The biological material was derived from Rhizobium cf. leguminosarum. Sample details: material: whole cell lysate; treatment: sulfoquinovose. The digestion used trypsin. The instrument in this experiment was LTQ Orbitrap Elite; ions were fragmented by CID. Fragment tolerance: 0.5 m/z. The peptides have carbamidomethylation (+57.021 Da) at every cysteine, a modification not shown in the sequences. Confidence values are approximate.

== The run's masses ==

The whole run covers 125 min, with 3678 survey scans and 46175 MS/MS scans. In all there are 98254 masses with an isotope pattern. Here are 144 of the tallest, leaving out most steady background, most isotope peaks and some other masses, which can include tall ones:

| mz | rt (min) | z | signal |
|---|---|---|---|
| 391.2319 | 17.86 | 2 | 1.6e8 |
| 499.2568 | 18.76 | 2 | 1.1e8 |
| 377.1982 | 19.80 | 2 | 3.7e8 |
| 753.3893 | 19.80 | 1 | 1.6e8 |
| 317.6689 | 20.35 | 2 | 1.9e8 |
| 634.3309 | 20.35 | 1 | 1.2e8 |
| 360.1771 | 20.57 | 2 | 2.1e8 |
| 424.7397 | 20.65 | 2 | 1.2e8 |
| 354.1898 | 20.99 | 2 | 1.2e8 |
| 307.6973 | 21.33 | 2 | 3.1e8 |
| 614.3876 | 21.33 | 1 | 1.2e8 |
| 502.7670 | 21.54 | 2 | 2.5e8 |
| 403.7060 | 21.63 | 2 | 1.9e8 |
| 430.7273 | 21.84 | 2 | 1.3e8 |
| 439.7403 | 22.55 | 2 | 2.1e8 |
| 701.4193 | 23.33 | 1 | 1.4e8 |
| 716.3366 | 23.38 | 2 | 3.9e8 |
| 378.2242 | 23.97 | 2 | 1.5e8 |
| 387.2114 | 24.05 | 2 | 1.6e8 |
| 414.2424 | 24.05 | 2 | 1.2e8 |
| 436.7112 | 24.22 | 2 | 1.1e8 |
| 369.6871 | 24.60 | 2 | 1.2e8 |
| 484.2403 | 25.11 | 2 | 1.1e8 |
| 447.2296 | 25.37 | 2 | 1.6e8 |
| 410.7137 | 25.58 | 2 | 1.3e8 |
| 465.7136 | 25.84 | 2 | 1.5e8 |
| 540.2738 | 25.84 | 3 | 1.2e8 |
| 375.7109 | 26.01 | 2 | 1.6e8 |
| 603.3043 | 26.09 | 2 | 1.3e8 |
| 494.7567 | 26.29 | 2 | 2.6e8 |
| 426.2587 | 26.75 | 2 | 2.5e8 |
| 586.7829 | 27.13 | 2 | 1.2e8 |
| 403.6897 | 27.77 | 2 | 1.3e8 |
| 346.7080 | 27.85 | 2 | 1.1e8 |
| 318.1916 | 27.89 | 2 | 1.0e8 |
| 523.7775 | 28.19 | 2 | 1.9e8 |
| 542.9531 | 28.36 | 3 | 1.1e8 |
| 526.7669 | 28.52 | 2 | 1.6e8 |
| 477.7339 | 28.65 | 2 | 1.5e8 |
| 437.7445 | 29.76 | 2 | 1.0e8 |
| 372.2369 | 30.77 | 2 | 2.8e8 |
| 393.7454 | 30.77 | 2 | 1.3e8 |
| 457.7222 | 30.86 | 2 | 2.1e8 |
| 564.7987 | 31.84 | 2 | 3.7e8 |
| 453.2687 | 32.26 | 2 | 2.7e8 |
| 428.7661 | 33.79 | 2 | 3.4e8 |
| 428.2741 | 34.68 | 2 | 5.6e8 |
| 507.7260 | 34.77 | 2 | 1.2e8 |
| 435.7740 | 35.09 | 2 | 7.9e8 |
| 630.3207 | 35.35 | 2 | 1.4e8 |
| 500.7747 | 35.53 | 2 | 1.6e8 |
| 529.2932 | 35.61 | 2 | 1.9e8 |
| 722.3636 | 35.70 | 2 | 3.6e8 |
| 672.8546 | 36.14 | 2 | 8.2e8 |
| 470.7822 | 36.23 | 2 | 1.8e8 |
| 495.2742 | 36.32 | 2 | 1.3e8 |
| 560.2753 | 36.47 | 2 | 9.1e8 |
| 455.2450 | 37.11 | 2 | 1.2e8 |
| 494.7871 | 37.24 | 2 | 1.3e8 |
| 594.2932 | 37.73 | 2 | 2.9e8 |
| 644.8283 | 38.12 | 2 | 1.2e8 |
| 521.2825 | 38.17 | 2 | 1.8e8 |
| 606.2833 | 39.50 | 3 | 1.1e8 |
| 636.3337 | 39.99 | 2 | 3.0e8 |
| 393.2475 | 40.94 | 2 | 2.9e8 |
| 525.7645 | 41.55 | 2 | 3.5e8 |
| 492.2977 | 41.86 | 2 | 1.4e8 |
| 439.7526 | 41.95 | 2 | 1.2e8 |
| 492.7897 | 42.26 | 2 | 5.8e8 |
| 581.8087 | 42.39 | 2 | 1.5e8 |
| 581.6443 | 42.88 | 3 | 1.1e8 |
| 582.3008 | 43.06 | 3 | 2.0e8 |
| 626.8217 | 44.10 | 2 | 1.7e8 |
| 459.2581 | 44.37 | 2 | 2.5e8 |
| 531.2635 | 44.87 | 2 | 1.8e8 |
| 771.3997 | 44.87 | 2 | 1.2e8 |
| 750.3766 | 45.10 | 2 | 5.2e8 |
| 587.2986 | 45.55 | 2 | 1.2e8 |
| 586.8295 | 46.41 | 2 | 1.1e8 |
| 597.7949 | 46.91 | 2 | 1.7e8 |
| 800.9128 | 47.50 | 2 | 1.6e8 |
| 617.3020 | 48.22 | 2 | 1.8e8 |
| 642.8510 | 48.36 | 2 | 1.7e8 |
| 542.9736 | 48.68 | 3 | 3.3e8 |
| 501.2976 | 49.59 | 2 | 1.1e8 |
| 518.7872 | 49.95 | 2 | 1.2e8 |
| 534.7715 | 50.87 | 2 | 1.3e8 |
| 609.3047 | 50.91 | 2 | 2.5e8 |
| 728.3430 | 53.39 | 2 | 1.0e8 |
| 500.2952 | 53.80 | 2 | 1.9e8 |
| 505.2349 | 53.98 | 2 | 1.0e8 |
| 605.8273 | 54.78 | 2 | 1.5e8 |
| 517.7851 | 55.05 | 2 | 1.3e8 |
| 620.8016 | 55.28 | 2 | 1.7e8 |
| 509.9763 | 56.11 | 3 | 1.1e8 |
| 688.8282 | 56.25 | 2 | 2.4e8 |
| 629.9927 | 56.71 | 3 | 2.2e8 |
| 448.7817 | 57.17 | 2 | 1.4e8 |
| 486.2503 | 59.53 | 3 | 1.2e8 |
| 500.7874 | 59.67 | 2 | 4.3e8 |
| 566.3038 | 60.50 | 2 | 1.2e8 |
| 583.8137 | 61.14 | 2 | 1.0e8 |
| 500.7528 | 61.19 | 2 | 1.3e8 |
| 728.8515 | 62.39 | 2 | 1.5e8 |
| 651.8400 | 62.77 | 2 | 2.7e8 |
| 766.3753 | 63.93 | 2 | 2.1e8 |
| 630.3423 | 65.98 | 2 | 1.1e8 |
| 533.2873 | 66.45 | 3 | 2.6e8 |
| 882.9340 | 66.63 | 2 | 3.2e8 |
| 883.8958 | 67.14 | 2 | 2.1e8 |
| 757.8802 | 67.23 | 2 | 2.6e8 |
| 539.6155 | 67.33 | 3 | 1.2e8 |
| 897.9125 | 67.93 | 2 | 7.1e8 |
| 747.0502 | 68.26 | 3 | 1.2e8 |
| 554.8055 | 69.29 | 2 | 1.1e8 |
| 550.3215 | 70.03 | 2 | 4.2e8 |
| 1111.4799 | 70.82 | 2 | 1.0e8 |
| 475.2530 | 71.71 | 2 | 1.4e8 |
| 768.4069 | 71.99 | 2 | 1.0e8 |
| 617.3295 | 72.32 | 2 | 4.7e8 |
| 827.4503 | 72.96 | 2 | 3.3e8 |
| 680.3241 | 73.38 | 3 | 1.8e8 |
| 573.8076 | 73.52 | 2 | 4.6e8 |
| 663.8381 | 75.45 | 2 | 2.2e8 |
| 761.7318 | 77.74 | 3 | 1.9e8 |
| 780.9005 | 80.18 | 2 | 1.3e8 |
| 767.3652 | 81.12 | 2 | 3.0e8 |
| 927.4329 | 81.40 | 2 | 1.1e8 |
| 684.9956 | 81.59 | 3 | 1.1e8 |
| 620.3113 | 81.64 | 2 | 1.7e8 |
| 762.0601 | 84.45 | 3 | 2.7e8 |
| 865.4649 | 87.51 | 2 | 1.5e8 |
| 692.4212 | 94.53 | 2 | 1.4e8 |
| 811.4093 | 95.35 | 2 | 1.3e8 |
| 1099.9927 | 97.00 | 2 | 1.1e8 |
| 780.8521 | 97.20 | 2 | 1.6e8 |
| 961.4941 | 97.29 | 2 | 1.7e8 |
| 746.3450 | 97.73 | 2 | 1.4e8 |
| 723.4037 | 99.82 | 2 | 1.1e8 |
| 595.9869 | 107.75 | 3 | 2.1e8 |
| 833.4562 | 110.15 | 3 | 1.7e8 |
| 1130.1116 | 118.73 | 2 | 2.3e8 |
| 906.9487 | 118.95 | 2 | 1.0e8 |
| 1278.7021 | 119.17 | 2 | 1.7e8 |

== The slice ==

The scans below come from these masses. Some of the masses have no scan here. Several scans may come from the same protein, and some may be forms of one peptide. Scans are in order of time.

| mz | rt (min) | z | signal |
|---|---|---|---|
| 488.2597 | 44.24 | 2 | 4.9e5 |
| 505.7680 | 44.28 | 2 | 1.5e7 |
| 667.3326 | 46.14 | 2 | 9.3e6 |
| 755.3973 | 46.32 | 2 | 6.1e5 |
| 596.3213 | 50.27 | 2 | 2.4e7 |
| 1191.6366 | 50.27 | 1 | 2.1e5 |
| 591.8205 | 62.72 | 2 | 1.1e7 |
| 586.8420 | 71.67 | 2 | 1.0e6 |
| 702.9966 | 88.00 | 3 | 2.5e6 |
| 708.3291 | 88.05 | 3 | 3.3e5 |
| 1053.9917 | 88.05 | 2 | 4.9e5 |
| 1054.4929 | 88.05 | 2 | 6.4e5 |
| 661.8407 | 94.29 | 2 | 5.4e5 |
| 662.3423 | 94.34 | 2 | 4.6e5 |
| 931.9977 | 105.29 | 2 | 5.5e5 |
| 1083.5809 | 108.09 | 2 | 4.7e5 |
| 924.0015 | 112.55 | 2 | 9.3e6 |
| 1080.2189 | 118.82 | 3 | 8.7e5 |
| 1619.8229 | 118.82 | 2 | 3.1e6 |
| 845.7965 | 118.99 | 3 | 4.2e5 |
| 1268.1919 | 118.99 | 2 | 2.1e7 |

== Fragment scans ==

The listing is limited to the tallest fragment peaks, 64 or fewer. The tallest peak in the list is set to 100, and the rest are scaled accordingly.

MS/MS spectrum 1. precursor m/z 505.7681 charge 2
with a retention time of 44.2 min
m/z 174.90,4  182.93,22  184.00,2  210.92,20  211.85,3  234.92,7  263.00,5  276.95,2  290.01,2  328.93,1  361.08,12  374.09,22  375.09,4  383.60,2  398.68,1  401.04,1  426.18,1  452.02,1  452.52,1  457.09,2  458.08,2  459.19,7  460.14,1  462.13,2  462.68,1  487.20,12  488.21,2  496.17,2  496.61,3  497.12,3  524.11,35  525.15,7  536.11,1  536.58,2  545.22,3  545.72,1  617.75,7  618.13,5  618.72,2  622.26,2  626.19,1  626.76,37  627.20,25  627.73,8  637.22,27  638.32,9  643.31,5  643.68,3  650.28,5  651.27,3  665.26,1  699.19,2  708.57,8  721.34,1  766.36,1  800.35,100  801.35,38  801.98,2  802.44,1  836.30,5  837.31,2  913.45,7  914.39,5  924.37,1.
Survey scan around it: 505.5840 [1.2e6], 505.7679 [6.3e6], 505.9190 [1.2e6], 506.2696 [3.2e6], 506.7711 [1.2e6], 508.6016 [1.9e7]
Ions assigned:
y1 +R: 174.90
y3 +AD: 361.08
y4 +Y: 524.11
y5 +I: 637.22
y6 +Y: 800.35
y7 +L: 913.45
b2 +PL: 210.92
b3 +Y: 374.09
b4 +I: 487.20
b5 +Y: 650.28
b7 +AD: 836.30
a2: 182.93
a4: 459.19
b3 13C: 375.09
b4 13C: 488.21
y4 13C: 525.15
y5 13C: 638.32
b5 13C: 651.27
y6 13C: 801.35
b7 13C: 837.31
y7 13C: 914.39
Candidate: PLYIYADR
Confidence in the match: almost certain, 99%
Protein: ATP-dependent Clp protease ATP-binding subunit ClpX (clpX, B5ZY09, Rhizobium leguminosarum)

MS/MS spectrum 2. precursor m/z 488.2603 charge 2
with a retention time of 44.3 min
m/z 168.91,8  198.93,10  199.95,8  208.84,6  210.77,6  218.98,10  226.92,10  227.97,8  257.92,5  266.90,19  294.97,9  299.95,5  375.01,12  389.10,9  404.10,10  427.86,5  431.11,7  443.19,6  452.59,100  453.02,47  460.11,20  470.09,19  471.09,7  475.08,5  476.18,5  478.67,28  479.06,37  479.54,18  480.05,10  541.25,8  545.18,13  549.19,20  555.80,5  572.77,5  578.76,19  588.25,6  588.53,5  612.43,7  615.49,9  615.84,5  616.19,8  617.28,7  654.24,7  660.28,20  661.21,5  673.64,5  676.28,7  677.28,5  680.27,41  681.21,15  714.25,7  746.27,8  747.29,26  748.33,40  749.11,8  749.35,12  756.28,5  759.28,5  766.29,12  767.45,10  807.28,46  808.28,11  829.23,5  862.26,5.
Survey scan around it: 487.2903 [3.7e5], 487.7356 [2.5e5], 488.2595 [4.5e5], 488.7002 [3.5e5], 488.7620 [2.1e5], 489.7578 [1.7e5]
Ions assigned:
y3 +VEK: 375.01
y5 +GI: 545.18
y6 +D: 660.28
y7 +F: 807.28
y7^2: 404.10
y8^2 +P: 452.59
b2 +AP: 168.91
b4 +FD: 431.11
b8: 829.23
b5-H2O or y4-H2O: 470.09
precursor-H2O^2: 479.06
y6 13C: 661.21
y7 13C: 808.28
Candidate: APFDGIVEK
Confidence in the match: highly likely, 85%
Protein: Methylcrotonoyl-CoA carboxylase (A4A59_32285, A0A154IA20, Rhizobium leguminosarum)

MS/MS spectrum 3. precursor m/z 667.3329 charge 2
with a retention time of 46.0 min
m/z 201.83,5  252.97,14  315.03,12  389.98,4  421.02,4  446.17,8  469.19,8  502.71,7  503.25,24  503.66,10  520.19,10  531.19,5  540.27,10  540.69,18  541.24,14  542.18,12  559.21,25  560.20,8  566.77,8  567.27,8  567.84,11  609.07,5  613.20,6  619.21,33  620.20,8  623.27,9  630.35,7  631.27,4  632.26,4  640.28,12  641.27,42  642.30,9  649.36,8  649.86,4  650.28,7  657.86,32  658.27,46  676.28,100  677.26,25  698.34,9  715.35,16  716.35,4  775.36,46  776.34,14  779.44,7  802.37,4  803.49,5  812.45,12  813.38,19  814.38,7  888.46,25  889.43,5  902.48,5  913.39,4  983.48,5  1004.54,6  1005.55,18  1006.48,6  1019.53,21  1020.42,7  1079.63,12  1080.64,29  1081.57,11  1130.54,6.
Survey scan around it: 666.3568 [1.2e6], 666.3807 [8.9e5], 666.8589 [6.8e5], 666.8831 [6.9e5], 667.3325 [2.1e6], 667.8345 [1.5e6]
Ions assigned:
y4: 421.02
y6 +PT: 619.21
y7 +G: 676.28
y8 +V: 775.36
y9 +L: 888.46
y10 +M: 1019.53
y11^2 +I: 567.27
b3 +SNI: 315.03
b4 +M: 446.17
b5 +L: 559.21
b7 +VG: 715.35
b8 +P: 812.45
b9 +T: 913.39
b11 +GC: 1130.54
b5-H2O: 541.24
b6-H2O: 640.28
b6-NH3: 641.27
b7-NH3: 698.34
a5: 531.19
a6: 630.35
precursor-H2O^2: 658.27
b5 13C: 560.20
y6 13C: 620.20
b6-NH3 13C: 642.30
y7 13C: 677.26
b7 13C: 716.35
y8 13C: 776.34
y9 13C: 889.43
y10 13C: 1020.42
Candidate: SNIMLVGPTGCGK
Confidence in the match: almost certain, 99%
Protein: ATP-dependent Clp protease ATP-binding subunit ClpX (clpX, B5ZY09, Rhizobium leguminosarum)

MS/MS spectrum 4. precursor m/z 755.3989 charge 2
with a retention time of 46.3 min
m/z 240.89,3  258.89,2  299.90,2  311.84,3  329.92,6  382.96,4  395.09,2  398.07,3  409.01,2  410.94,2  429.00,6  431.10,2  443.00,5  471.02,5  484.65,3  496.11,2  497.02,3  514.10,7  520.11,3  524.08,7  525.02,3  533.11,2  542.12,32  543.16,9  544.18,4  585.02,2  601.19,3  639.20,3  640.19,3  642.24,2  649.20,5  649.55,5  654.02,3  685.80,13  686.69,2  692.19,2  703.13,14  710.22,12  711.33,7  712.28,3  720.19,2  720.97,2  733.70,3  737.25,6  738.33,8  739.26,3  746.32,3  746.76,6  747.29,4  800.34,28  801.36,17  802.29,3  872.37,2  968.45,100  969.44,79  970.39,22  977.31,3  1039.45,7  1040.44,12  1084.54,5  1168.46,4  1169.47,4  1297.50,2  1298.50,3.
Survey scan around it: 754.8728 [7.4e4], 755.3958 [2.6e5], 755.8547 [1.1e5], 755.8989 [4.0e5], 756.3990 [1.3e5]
Ions assigned:
y5: 533.11
y7 +GL: 703.13
y8 +P: 800.34
y10 +PA: 968.45
y10^2: 484.65
y11 +A: 1039.45
y12 +E: 1168.46
y13 +E: 1297.50
y13^2: 649.20
b4: 471.02
b5 +A: 542.12
b6 +P: 639.20
b7 +A: 710.22
b10 +PGL: 977.31
b5-H2O: 524.08
b7-H2O: 692.19
a5: 514.10
b5-H2O 13C: 525.02
b5 13C: 543.16
b7 13C: 711.33
y8 13C: 801.36
y10 13C: 969.44
Candidate: VIEEAPAPGLDAATR
Confidence in the match: almost certain, 99%
Protein: Methylcrotonoyl-CoA carboxylase (A4A59_32285, A0A154IA20, Rhizobium leguminosarum)

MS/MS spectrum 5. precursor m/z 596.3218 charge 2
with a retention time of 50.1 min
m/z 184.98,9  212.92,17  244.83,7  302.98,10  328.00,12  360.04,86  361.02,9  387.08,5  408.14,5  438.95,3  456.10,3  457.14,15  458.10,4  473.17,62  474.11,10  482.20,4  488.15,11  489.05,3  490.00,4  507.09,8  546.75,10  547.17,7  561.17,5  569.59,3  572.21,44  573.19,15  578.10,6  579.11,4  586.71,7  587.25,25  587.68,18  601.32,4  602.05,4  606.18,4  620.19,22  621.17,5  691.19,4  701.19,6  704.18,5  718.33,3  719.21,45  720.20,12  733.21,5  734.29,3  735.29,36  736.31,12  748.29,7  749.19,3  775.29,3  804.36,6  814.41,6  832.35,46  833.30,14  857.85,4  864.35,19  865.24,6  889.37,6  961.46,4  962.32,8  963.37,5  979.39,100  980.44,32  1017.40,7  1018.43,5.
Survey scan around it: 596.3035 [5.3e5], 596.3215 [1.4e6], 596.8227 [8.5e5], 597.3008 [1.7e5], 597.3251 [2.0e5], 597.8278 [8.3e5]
Ions assigned:
y2 +QR: 302.98
y3 +G: 360.04
y4 +I: 473.17
y5 +V: 572.21
y6 +Y: 735.29
y7 +E: 864.35
y8 +D: 979.39
y9^2 +L: 546.75
b2 +VL: 212.92
b3 +D: 328.00
b4 +E: 457.14
b5 +Y: 620.19
b6 +V: 719.21
b7 +I: 832.35
b8 +G: 889.37
b9 +Q: 1017.40
y4-NH3: 456.10
y6-NH3: 718.33
y8-NH3: 962.32
b6-H2O: 701.19
b7-H2O: 814.41
a2: 184.98
a7: 804.36
precursor-H2O^2: 587.25
y3 13C: 361.02
b4 13C: 458.10
y4 13C: 474.11
y5 13C: 573.19
b5 13C: 621.17
b6 13C: 720.20
y6 13C: 736.31
b7 13C: 833.30
y7 13C: 865.24
y8-NH3 13C: 963.37
y8 13C: 980.44
b9 13C: 1018.43
Candidate: VLDEYVIGQR
Confidence in the match: almost certain, 99%
Protein: ATP-dependent Clp protease ATP-binding subunit ClpX (clpX, B5ZY09, Rhizobium leguminosarum)

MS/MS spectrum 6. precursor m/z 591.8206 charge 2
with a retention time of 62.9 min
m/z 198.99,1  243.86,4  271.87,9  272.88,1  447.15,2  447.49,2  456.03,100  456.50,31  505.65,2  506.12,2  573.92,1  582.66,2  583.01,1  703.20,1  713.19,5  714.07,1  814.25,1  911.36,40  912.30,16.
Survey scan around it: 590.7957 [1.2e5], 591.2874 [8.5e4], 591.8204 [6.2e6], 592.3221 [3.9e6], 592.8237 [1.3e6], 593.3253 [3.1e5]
Ions assigned:
y6: 713.19
y8 +PT: 911.36
y8^2: 456.03
b3 +DGV: 271.87
y8-H2O^2: 447.15
a3: 243.86
precursor-H2O^2: 582.66
y6 13C: 714.07
y8 13C: 912.30
Candidate: DGVPTPQDIIK
Confidence in the match: highly likely, 90%
Protein: ATP-dependent Clp protease ATP-binding subunit ClpX (clpX, B5ZY09, Rhizobium leguminosarum)

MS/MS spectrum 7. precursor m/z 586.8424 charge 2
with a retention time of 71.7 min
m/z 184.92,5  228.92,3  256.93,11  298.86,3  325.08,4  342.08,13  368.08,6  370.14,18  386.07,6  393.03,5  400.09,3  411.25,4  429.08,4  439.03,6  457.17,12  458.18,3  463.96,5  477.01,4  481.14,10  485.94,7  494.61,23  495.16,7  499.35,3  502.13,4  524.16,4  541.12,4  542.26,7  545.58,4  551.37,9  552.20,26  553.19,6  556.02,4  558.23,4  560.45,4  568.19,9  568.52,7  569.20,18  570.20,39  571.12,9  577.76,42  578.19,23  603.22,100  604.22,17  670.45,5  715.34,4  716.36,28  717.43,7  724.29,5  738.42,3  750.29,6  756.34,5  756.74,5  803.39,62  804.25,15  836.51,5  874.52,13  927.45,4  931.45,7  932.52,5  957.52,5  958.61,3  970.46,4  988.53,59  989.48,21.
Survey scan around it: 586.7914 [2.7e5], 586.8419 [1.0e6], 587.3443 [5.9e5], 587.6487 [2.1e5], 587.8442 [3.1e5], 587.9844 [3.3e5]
Ions assigned:
y5: 603.22
y6 +L: 716.36
y7 +S: 803.39
y8 +A: 874.52
y9 +G: 931.45
y10 +G: 988.53
y10^2: 494.61
y11^2 +I: 551.37
b5: 370.14
b6 +S: 457.17
b7 +L: 570.20
b10 +PIF: 927.45
b7-H2O: 552.20
a5: 342.08
precursor-H2O^2: 577.76
b6 13C: 458.18
b7-H2O 13C: 553.19
b7 13C: 571.12
y5 13C: 604.22
y6 13C: 717.43
y7 13C: 804.25
y9 13C: 932.52
y10 13C: 989.48
Candidate: AIGGASLPIFAR
Confidence in the match: almost certain, 99%
Protein: Sugar kinase (A4A59_34085, A0A154I8F9, Rhizobium leguminosarum)

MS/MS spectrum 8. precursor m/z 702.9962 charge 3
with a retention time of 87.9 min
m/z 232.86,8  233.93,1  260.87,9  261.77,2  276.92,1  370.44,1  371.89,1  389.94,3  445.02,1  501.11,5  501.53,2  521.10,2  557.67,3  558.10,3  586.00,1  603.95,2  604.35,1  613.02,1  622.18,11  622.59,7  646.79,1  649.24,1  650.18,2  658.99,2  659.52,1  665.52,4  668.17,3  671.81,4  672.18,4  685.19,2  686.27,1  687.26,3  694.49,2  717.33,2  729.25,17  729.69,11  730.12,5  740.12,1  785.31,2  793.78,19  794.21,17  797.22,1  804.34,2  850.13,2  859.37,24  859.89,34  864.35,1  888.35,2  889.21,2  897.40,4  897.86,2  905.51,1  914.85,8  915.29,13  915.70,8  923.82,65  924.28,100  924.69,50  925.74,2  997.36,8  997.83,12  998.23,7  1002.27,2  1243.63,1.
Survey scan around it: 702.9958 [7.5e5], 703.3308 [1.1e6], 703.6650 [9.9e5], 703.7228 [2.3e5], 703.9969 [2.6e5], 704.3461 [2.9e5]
Ions assigned:
y8^2: 501.11
y9^2 +L: 558.10
y10^2 +E: 622.59
y11^2 +V: 672.18
y12^2 +D: 729.25
y13^2 +E: 793.78
y14^2 +M: 859.89
y15^2 +E: 924.28
y16^2 +F: 997.83
y16^3: 665.52
b4: 521.10
y15-H2O^2: 914.85
b2 or b4^2: 260.87
Candidate: LFEMEDVELNFHEDALR
Confidence in the match: almost certain, 99%
Protein: a variant or close relative of ATP-dependent Clp protease ATP-binding subunit ClpX (clpX, B5ZY09, Rhizobium leguminosarum)

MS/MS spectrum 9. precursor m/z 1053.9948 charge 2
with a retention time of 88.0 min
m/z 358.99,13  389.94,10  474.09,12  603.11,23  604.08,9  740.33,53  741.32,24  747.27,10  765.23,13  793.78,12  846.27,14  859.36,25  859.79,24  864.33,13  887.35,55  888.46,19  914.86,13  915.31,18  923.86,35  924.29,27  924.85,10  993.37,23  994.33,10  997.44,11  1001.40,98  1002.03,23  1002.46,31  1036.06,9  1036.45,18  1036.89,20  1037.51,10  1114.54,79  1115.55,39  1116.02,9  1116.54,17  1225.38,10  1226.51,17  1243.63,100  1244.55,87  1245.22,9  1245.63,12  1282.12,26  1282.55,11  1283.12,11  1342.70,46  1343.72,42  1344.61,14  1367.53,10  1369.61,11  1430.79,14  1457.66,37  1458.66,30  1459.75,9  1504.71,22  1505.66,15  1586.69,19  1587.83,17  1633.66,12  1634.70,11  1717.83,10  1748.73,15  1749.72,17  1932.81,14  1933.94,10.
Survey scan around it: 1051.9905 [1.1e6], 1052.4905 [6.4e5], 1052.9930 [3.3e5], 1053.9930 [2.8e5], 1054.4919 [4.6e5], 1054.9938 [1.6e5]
The same neutral mass as scan 8, in a different charge state and at about the same time. The peaks in common include scan 8's y13^2, y15^2 and y16^2.
Ions assigned:
y4: 474.09
y6 +HE: 740.33
y7 +F: 887.35
y8 +N: 1001.40
y9 +L: 1114.54
y10 +E: 1243.63
y11 +V: 1342.70
y12 +D: 1457.66
y13 +E: 1586.69
y13^2: 793.78
y14 +M: 1717.83
y14^2: 859.36
y15^2 +E: 923.86
y16^2 +F: 997.44
b6: 765.23
b7 +V: 864.33
b8 +E: 993.37
b11 +LNF: 1367.53
b12 +H: 1504.71
b13 +E: 1633.66
b14 +D: 1748.73
b16 +AL: 1932.81
y10-NH3: 1226.51
y15-H2O^2: 914.86
b6-H2O: 747.27
b7-H2O: 846.27
y6 13C: 741.32
y7 13C: 888.46
b8 13C: 994.33
y9 13C: 1115.55
y10 13C: 1244.55
y11 13C: 1343.72
y12 13C: 1458.66
b12 13C: 1505.66
y13 13C: 1587.83
b13 13C: 1634.70
b14 13C: 1749.72
b16 13C: 1933.94
Candidate: LFEMEDVELNFHEDALR
Confidence in the match: almost certain, 99%
Protein: a variant or close relative of ATP-dependent Clp protease ATP-binding subunit ClpX (clpX, B5ZY09, Rhizobium leguminosarum)

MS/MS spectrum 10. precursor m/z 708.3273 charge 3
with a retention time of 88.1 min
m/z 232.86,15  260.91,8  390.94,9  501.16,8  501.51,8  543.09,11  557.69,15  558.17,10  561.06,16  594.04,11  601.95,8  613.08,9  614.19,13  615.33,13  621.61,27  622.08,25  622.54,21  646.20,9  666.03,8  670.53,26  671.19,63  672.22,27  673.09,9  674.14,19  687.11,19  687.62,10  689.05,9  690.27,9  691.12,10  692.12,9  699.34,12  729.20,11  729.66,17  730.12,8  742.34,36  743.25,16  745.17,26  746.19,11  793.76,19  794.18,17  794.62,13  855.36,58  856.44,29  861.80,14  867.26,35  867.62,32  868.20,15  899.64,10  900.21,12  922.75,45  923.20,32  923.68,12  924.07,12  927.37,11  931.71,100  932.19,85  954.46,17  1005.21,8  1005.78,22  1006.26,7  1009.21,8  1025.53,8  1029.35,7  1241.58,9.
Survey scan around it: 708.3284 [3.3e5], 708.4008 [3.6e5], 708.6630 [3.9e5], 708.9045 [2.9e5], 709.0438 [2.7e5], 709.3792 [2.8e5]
Against scan 9, this peptide measures about 15.99 Da heavier. Recurring here: scan 9's y13^2. Shifted by that mass, divided by the ion's charge: that scan's b8 to 1009.21, y14^2 to 867.26, y15^2 to 931.71, y16^2 to 1005.78.
Ions assigned:
y8^2: 501.51
y9^2 +L: 557.69
y12^2 +DVE: 729.66
y13^2 +E: 793.76
y14^2 +M(ox): 867.26
y15^2 +E: 931.71
y16^2 +F: 1005.78
b2 +LF: 260.91
b5 +EM(ox)E: 666.03
b8 +DVE: 1009.21
Candidate: LFEM(ox)EDVELNFHEDALR
Confidence in the match: almost certain, 99%
Protein: a variant or close relative of ATP-dependent Clp protease ATP-binding subunit ClpX (clpX, B5ZY09, Rhizobium leguminosarum)

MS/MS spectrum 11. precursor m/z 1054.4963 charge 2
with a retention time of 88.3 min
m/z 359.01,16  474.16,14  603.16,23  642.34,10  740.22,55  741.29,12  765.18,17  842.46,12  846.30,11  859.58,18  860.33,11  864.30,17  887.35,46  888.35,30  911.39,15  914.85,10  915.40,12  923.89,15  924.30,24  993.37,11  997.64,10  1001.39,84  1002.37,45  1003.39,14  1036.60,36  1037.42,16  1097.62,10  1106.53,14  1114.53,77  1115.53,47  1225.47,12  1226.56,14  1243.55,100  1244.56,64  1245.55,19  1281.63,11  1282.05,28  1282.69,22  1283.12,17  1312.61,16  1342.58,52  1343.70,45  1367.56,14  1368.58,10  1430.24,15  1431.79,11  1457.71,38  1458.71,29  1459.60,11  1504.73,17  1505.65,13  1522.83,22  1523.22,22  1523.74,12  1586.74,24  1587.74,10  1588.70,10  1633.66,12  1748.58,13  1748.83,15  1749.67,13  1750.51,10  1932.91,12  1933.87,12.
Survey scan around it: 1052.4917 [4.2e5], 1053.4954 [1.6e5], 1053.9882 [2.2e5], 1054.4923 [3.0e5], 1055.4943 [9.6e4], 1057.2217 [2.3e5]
Ions assigned:
y4: 474.16
y5 +E: 603.16
y6 +H: 740.22
y7 +F: 887.35
y8 +N: 1001.39
y9 +L: 1114.53
y10 +E: 1243.55
y11 +V: 1342.58
y12 +D: 1457.71
y13 +E: 1586.74
y14^2 +M: 859.58
y15^2 +E: 924.30
y16^2 +F: 997.64
b6: 765.18
b7 +V: 864.30
b8 +E: 993.37
b9 +L: 1106.53
b11 +NF: 1367.56
b12 +H: 1504.73
b13 +E: 1633.66
b14 +D: 1748.58
b16 +AL: 1932.91
y10-H2O: 1225.47
y10-NH3: 1226.56
y15-H2O^2: 914.85
b7-H2O: 846.30
y6 13C: 741.29
y7 13C: 888.35
y8 13C: 1002.37
y9 13C: 1115.53
y10 13C: 1244.56
y11 13C: 1343.70
b11 13C: 1368.58
y12 13C: 1458.71
b12 13C: 1505.65
y13 13C: 1587.74
b16 13C: 1933.87
Candidate: LFEMEDVELNFHEDALR isolated at M+1
Confidence in the match: almost certain, 99%
Protein: a variant or close relative of ATP-dependent Clp protease ATP-binding subunit ClpX (clpX, B5ZY09, Rhizobium leguminosarum)

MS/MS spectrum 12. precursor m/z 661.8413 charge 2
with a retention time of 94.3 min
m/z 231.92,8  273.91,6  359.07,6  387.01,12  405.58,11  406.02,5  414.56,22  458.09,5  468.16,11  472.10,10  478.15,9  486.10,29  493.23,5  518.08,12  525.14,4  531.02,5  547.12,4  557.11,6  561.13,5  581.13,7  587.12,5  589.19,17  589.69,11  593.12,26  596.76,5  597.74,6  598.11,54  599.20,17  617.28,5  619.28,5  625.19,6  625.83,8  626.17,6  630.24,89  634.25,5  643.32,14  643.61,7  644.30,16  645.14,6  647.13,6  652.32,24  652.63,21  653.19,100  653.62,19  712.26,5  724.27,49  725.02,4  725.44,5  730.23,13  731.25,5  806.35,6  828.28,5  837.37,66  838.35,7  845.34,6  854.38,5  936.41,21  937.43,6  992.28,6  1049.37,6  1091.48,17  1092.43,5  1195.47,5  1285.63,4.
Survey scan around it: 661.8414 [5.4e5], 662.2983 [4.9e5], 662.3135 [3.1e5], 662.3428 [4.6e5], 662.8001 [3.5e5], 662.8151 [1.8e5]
Ions assigned:
y2 +GR: 231.92
y4 +FV: 478.15
y5 +D: 593.12
y6 +M: 724.27
y7 +L: 837.37
y8 +V: 936.41
y9 +L: 1049.37
y9^2: 525.14
b3 +SAD: 273.91
b4 +L: 387.01
b5 +V: 486.10
b7 +LM: 730.23
b8 +D: 845.34
b9 +F: 992.28
b10 +V: 1091.48
b5-H2O: 468.16
b6-H2O: 581.13
b7-H2O: 712.26
b8-NH3: 828.28
a4: 359.07
a5: 458.09
precursor-H2O^2: 653.19
b7 13C: 731.25
y7 13C: 838.35
y8 13C: 937.43
b10 13C: 1092.43
Candidate: SADLVLMDFVGR
Confidence in the match: almost certain, 99%
Protein: Sugar kinase (A4A59_34085, A0A154I8F9, Rhizobium leguminosarum)

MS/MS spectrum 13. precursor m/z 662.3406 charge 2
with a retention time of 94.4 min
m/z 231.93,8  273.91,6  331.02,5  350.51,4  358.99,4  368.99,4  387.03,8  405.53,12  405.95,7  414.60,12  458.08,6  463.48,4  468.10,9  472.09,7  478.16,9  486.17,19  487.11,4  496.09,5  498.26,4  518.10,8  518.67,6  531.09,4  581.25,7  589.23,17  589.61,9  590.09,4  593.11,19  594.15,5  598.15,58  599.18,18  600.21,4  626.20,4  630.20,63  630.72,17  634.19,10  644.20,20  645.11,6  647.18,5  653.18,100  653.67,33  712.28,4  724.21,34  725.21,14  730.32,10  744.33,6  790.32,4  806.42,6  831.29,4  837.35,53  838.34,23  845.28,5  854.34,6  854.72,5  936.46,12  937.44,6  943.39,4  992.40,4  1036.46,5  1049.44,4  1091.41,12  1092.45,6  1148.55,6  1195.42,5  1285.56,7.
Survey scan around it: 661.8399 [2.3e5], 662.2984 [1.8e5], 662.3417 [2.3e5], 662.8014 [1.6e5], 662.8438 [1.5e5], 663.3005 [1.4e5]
Ions assigned:
y2 +GR: 231.93
y3 +V: 331.02
y4 +F: 478.16
y5 +D: 593.11
y6 +M: 724.21
y7 +L: 837.35
y8 +V: 936.46
y9 +L: 1049.44
b3 +SAD: 273.91
b4 +L: 387.03
b5 +V: 486.17
b7 +LM: 730.32
b8 +D: 845.28
b9 +F: 992.40
b10 +V: 1091.41
b11 +G: 1148.55
b4-H2O: 368.99
b5-H2O: 468.10
b6-H2O: 581.25
b7-H2O: 712.28
a4: 358.99
a5: 458.08
precursor-H2O^2: 653.18
precursor-NH3^2: 653.67
b5 13C: 487.11
y5 13C: 594.15
y6 13C: 725.21
y7 13C: 838.34
y8 13C: 937.44
b10 13C: 1092.45
Candidate: SADLVLMDFVGR isolated at M+1
Confidence in the match: almost certain, 99%
Protein: Sugar kinase (A4A59_34085, A0A154I8F9, Rhizobium leguminosarum)

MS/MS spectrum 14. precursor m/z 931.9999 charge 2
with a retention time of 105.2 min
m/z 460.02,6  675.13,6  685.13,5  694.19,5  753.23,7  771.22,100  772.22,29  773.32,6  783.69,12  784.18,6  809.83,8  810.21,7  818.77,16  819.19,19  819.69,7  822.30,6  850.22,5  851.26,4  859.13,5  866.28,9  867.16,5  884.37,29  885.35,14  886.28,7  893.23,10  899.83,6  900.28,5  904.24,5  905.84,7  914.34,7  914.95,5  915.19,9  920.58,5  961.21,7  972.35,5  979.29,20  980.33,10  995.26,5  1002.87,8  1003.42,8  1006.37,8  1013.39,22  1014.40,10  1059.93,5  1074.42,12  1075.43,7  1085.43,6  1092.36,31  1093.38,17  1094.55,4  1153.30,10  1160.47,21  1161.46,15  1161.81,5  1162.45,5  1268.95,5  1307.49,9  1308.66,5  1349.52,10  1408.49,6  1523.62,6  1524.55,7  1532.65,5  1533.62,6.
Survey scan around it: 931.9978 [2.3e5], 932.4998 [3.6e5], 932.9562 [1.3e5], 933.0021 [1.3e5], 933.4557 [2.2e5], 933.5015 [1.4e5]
Ions assigned:
y4: 460.02
y7 +PTL: 771.22
y8 +L: 884.37
y9 +E: 1013.39
y10 +F: 1160.47
y11 +M(ox): 1307.49
y12 +T: 1408.49
y13 +D: 1523.62
y14^2 +L: 819.19
b7: 850.22
b8 +E: 979.29
b9 +L: 1092.36
b13: 1532.65
b6-H2O: 685.13
b9-H2O: 1074.42
a6: 675.13
a7: 822.30
y15-H2O^2 or y8-H2O: 866.28
y7 13C: 772.22
y8 13C: 885.35
b8 13C: 980.33
y9 13C: 1014.40
b9-H2O 13C: 1075.43
b9 13C: 1093.38
y10 13C: 1161.46
y11 13C: 1308.66
y13 13C: 1524.55
Candidate: ILLDTM(ox)FELPTLEGVR
Confidence in the match: almost certain, 99%
Protein: ATP-dependent Clp protease ATP-binding subunit ClpX (clpX, B5ZY09, Rhizobium leguminosarum)

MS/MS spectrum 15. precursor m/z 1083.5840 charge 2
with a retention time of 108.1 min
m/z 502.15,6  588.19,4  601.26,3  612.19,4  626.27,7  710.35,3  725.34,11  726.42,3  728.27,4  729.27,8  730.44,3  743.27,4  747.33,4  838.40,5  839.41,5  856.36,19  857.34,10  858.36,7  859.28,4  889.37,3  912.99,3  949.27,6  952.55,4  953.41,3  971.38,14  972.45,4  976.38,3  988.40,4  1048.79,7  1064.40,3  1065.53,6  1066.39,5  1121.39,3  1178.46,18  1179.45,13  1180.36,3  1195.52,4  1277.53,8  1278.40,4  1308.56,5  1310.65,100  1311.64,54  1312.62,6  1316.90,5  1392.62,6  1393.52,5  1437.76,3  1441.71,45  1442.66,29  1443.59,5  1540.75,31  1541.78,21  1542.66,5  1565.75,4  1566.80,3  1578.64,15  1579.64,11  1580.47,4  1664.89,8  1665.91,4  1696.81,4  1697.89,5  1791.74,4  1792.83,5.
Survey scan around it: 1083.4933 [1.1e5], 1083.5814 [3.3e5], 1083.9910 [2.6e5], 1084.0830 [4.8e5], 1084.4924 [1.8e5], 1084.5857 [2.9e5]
Ions assigned:
y5: 502.15
y6 +V: 601.26
y8 +GA: 729.27
y9 +E: 858.36
y10 +I: 971.38
y13 +PEI: 1310.65
y14 +M: 1441.71
y15 +V: 1540.75
y17 +GV: 1696.81
y18^2 +Q: 912.99
b6: 626.27
b7 +V: 725.34
b8 +M: 856.36
b12: 1308.56
b13 +E: 1437.76
b15 +GA: 1565.75
b16 +V: 1664.89
b18 +GA: 1792.83
b8-H2O: 838.40
b8-NH3: 839.41
b10-H2O: 1064.40
b10-NH3: 1065.53
b11-NH3: 1178.46
b7 13C: 726.42
y8 13C: 730.44
b8 13C: 857.34
y9 13C: 859.28
y10 13C: 972.45
b11-NH3 13C: 1179.45
y13 13C: 1311.64
y14 13C: 1442.66
y15 13C: 1541.78
b15 13C: 1566.80
b16 13C: 1665.91
Candidate: LDLQGVVMPEIIEGAVGAQAR
Confidence in the match: almost certain, 99%
Protein: Sugar kinase (A4A59_34085, A0A154I8F9, Rhizobium leguminosarum)

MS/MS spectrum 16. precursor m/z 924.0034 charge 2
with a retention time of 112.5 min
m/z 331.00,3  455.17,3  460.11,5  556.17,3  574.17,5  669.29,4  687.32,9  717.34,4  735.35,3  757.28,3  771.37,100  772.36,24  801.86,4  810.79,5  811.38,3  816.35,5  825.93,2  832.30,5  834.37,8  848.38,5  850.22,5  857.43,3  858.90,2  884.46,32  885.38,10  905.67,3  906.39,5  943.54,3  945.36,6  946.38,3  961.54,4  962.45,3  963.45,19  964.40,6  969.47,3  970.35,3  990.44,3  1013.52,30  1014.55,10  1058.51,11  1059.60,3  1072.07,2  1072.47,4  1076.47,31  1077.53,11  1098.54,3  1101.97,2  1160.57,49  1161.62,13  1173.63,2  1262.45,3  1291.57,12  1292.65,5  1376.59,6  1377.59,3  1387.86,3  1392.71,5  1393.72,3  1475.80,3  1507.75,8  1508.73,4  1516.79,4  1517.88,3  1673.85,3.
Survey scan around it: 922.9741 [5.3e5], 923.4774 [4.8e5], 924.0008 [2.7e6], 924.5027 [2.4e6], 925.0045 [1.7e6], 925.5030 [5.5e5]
Compared with scan 14, this peptide measures about 15.99 Da lighter. The peaks in common include scan 14's y4, y7, y8, y9 and y10. Moved by the same mass: scan 14's b7 to 834.37, b8 to 963.45, b9 to 1076.47, b13 to 1516.79, y11 to 1291.57.
Ions assigned:
y4: 460.11
y7 +PTL: 771.37
y8 +L: 884.46
y9 +E: 1013.52
y10 +F: 1160.57
y11 +M: 1291.57
y12 +T: 1392.71
y13 +D: 1507.75
b4: 455.17
b6 +TM: 687.32
b7 +F: 834.37
b8 +E: 963.45
b9 +L: 1076.47
b10 +P: 1173.63
b13 +TLE: 1516.79
b6-H2O: 669.29
b7-H2O: 816.35
b8-H2O: 945.36
b9-H2O: 1058.51
y7 13C: 772.36
y8 13C: 885.38
b8-H2O 13C: 946.38
b8 13C: 964.40
y9 13C: 1014.55
b9-H2O 13C: 1059.60
b9 13C: 1077.53
y10 13C: 1161.62
y11 13C: 1292.65
y12 13C: 1393.72
y13 13C: 1508.73
b13 13C: 1517.88
Candidate: ILLDTMFELPTLEGVR
Confidence in the match: almost certain, 99%
Protein: ATP-dependent Clp protease ATP-binding subunit ClpX (clpX, B5ZY09, Rhizobium leguminosarum)

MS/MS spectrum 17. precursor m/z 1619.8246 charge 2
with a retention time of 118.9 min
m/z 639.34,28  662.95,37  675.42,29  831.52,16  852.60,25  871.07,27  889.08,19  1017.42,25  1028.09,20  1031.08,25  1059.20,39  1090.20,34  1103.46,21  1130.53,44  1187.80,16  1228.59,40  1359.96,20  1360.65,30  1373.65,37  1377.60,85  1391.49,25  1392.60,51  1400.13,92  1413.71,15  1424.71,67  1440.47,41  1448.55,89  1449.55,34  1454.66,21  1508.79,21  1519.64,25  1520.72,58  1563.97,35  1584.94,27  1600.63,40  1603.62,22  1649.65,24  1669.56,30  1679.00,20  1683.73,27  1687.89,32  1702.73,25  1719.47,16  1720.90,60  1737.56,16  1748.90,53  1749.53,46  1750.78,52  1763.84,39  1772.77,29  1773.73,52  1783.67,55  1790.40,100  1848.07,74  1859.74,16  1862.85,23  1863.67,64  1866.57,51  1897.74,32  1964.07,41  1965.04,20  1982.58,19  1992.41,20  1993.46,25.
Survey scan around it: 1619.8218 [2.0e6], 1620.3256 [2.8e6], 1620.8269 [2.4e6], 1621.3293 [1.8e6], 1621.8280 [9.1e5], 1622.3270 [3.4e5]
Ions assigned:
y11: 1228.59
y12 +Y: 1391.49
y13 +G: 1448.55
y14 +A: 1519.64
y16 +TE: 1749.53
y17 +L: 1862.85
y18 +T: 1964.07
b10: 1103.46
b17-H2O: 1772.77
y13 13C: 1449.55
y18 13C: 1965.04
Candidate: IIDVPFTMADATTLTEAGYVGEDVENIILK
Confidence in the match: highly likely, 90%
Protein: ATP-dependent Clp protease ATP-binding subunit ClpX (clpX, B5ZY09, Rhizobium leguminosarum)

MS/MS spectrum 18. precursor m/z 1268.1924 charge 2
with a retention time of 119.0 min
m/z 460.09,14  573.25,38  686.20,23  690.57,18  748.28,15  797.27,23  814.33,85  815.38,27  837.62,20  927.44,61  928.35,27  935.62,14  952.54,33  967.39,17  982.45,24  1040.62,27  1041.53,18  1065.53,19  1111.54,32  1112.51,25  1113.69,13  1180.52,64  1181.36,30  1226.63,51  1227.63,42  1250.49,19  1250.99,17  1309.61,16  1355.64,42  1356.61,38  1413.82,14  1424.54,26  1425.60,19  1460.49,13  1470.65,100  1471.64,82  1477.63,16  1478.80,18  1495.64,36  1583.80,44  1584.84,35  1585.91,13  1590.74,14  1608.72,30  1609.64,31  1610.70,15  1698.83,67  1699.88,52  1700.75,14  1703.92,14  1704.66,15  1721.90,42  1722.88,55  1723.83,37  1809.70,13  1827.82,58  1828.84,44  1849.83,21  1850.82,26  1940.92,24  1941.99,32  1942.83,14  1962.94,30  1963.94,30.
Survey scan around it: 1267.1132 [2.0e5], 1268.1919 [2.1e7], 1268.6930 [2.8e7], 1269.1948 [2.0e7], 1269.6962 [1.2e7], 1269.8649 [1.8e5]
Ions assigned:
y4: 460.09
y5 +L: 573.25
y6 +I: 686.20
y7 +Q: 814.33
y8 +I: 927.44
y9 +L: 1040.62
y10 +A: 1111.54
y11 +D: 1226.63
y12 +E: 1355.64
y13 +D: 1470.65
y14 +L: 1583.80
y15 +D: 1698.83
y16 +E: 1827.82
y17 +L: 1940.92
b9: 952.54
b10 +L: 1065.53
b11 +D: 1180.52
b12 +E: 1309.61
b13 +D: 1424.54
b14 +A: 1495.64
b15 +L: 1608.72
b16 +I: 1721.90
b17 +Q: 1849.83
b18 +I: 1962.94
y7-NH3: 797.27
b14-H2O: 1477.63
b15-H2O: 1590.74
y7 13C: 815.38
y8 13C: 928.35
y9 13C: 1041.53
y10 13C: 1112.51
b11 13C: 1181.36
y11 13C: 1227.63
y12 13C: 1356.61
b13 13C: 1425.60
y13 13C: 1471.64
b14-H2O 13C: 1478.80
y14 13C: 1584.84
b15 13C: 1609.64
y15 13C: 1699.88
b16 13C: 1722.88
y16 13C: 1828.84
b17 13C: 1850.82
y17 13C: 1941.99
b18 13C: 1963.94
Candidate: LPVLATLEDLDEDALIQILSEPK
Confidence in the match: almost certain, 99%
Protein: ATP-dependent Clp protease ATP-binding subunit ClpX (clpX, B5ZY09, Rhizobium leguminosarum)

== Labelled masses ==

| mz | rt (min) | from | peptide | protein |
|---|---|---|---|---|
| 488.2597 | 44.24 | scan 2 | APFDGIVEK | Methylcrotonoyl-CoA carboxylase (A0A154IA20) |
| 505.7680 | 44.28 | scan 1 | PLYIYADR | clpX |
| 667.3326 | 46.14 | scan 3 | SNIMLVGPTGCGK | clpX |
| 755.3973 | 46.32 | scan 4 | VIEEAPAPGLDAATR | Methylcrotonoyl-CoA carboxylase (A0A154IA20) |
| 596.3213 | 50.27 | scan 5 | VLDEYVIGQR | clpX |
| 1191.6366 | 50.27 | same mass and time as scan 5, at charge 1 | VLDEYVIGQR | clpX |
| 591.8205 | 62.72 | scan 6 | DGVPTPQDIIK | clpX |
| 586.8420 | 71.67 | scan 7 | AIGGASLPIFAR | Sugar kinase (A0A154I8F9) |
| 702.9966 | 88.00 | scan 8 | LFEMEDVELNFHEDALR | a variant or close relative of clpX |
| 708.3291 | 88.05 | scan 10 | LFEM(ox)EDVELNFHEDALR | a variant or close relative of clpX |
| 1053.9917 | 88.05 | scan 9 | LFEMEDVELNFHEDALR | a variant or close relative of clpX |
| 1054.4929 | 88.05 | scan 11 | LFEMEDVELNFHEDALR isolated at M+1 | a variant or close relative of clpX |
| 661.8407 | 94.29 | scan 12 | SADLVLMDFVGR | Sugar kinase (A0A154I8F9) |
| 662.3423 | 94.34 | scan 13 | SADLVLMDFVGR isolated at M+1 | Sugar kinase (A0A154I8F9) |
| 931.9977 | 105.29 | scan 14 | ILLDTM(ox)FELPTLEGVR | clpX |
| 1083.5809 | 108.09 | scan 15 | LDLQGVVMPEIIEGAVGAQAR | Sugar kinase (A0A154I8F9) |
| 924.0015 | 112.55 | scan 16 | ILLDTMFELPTLEGVR | clpX |
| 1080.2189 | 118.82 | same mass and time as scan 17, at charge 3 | IIDVPFTMADATTLTEAGYVGEDVENIILK | clpX |
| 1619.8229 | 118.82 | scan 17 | IIDVPFTMADATTLTEAGYVGEDVENIILK | clpX |
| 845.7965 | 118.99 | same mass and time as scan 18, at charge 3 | LPVLATLEDLDEDALIQILSEPK | clpX |
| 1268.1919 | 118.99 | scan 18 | LPVLATLEDLDEDALIQILSEPK | clpX |

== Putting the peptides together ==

- Scans 1, 3, 5, 6, 8, 9, 10, 11, 14, 16, 17 and 18: 8 peptides of ATP-dependent Clp protease ATP-binding subunit ClpX (clpX, B5ZY09, Rhizobium leguminosarum) or of its close relatives.
- Scans 2 and 4: 2 peptides of Methylcrotonoyl-CoA carboxylase (A4A59_32285, A0A154IA20, Rhizobium leguminosarum). These scans cover residues 238-252 and 590-598 of its 621 residues.
- Scans 7, 12, 13 and 15: 3 peptides of Sugar kinase (A4A59_34085, A0A154I8F9, Rhizobium leguminosarum). These scans cover residues 110-121 and 365-397 of its 415 residues.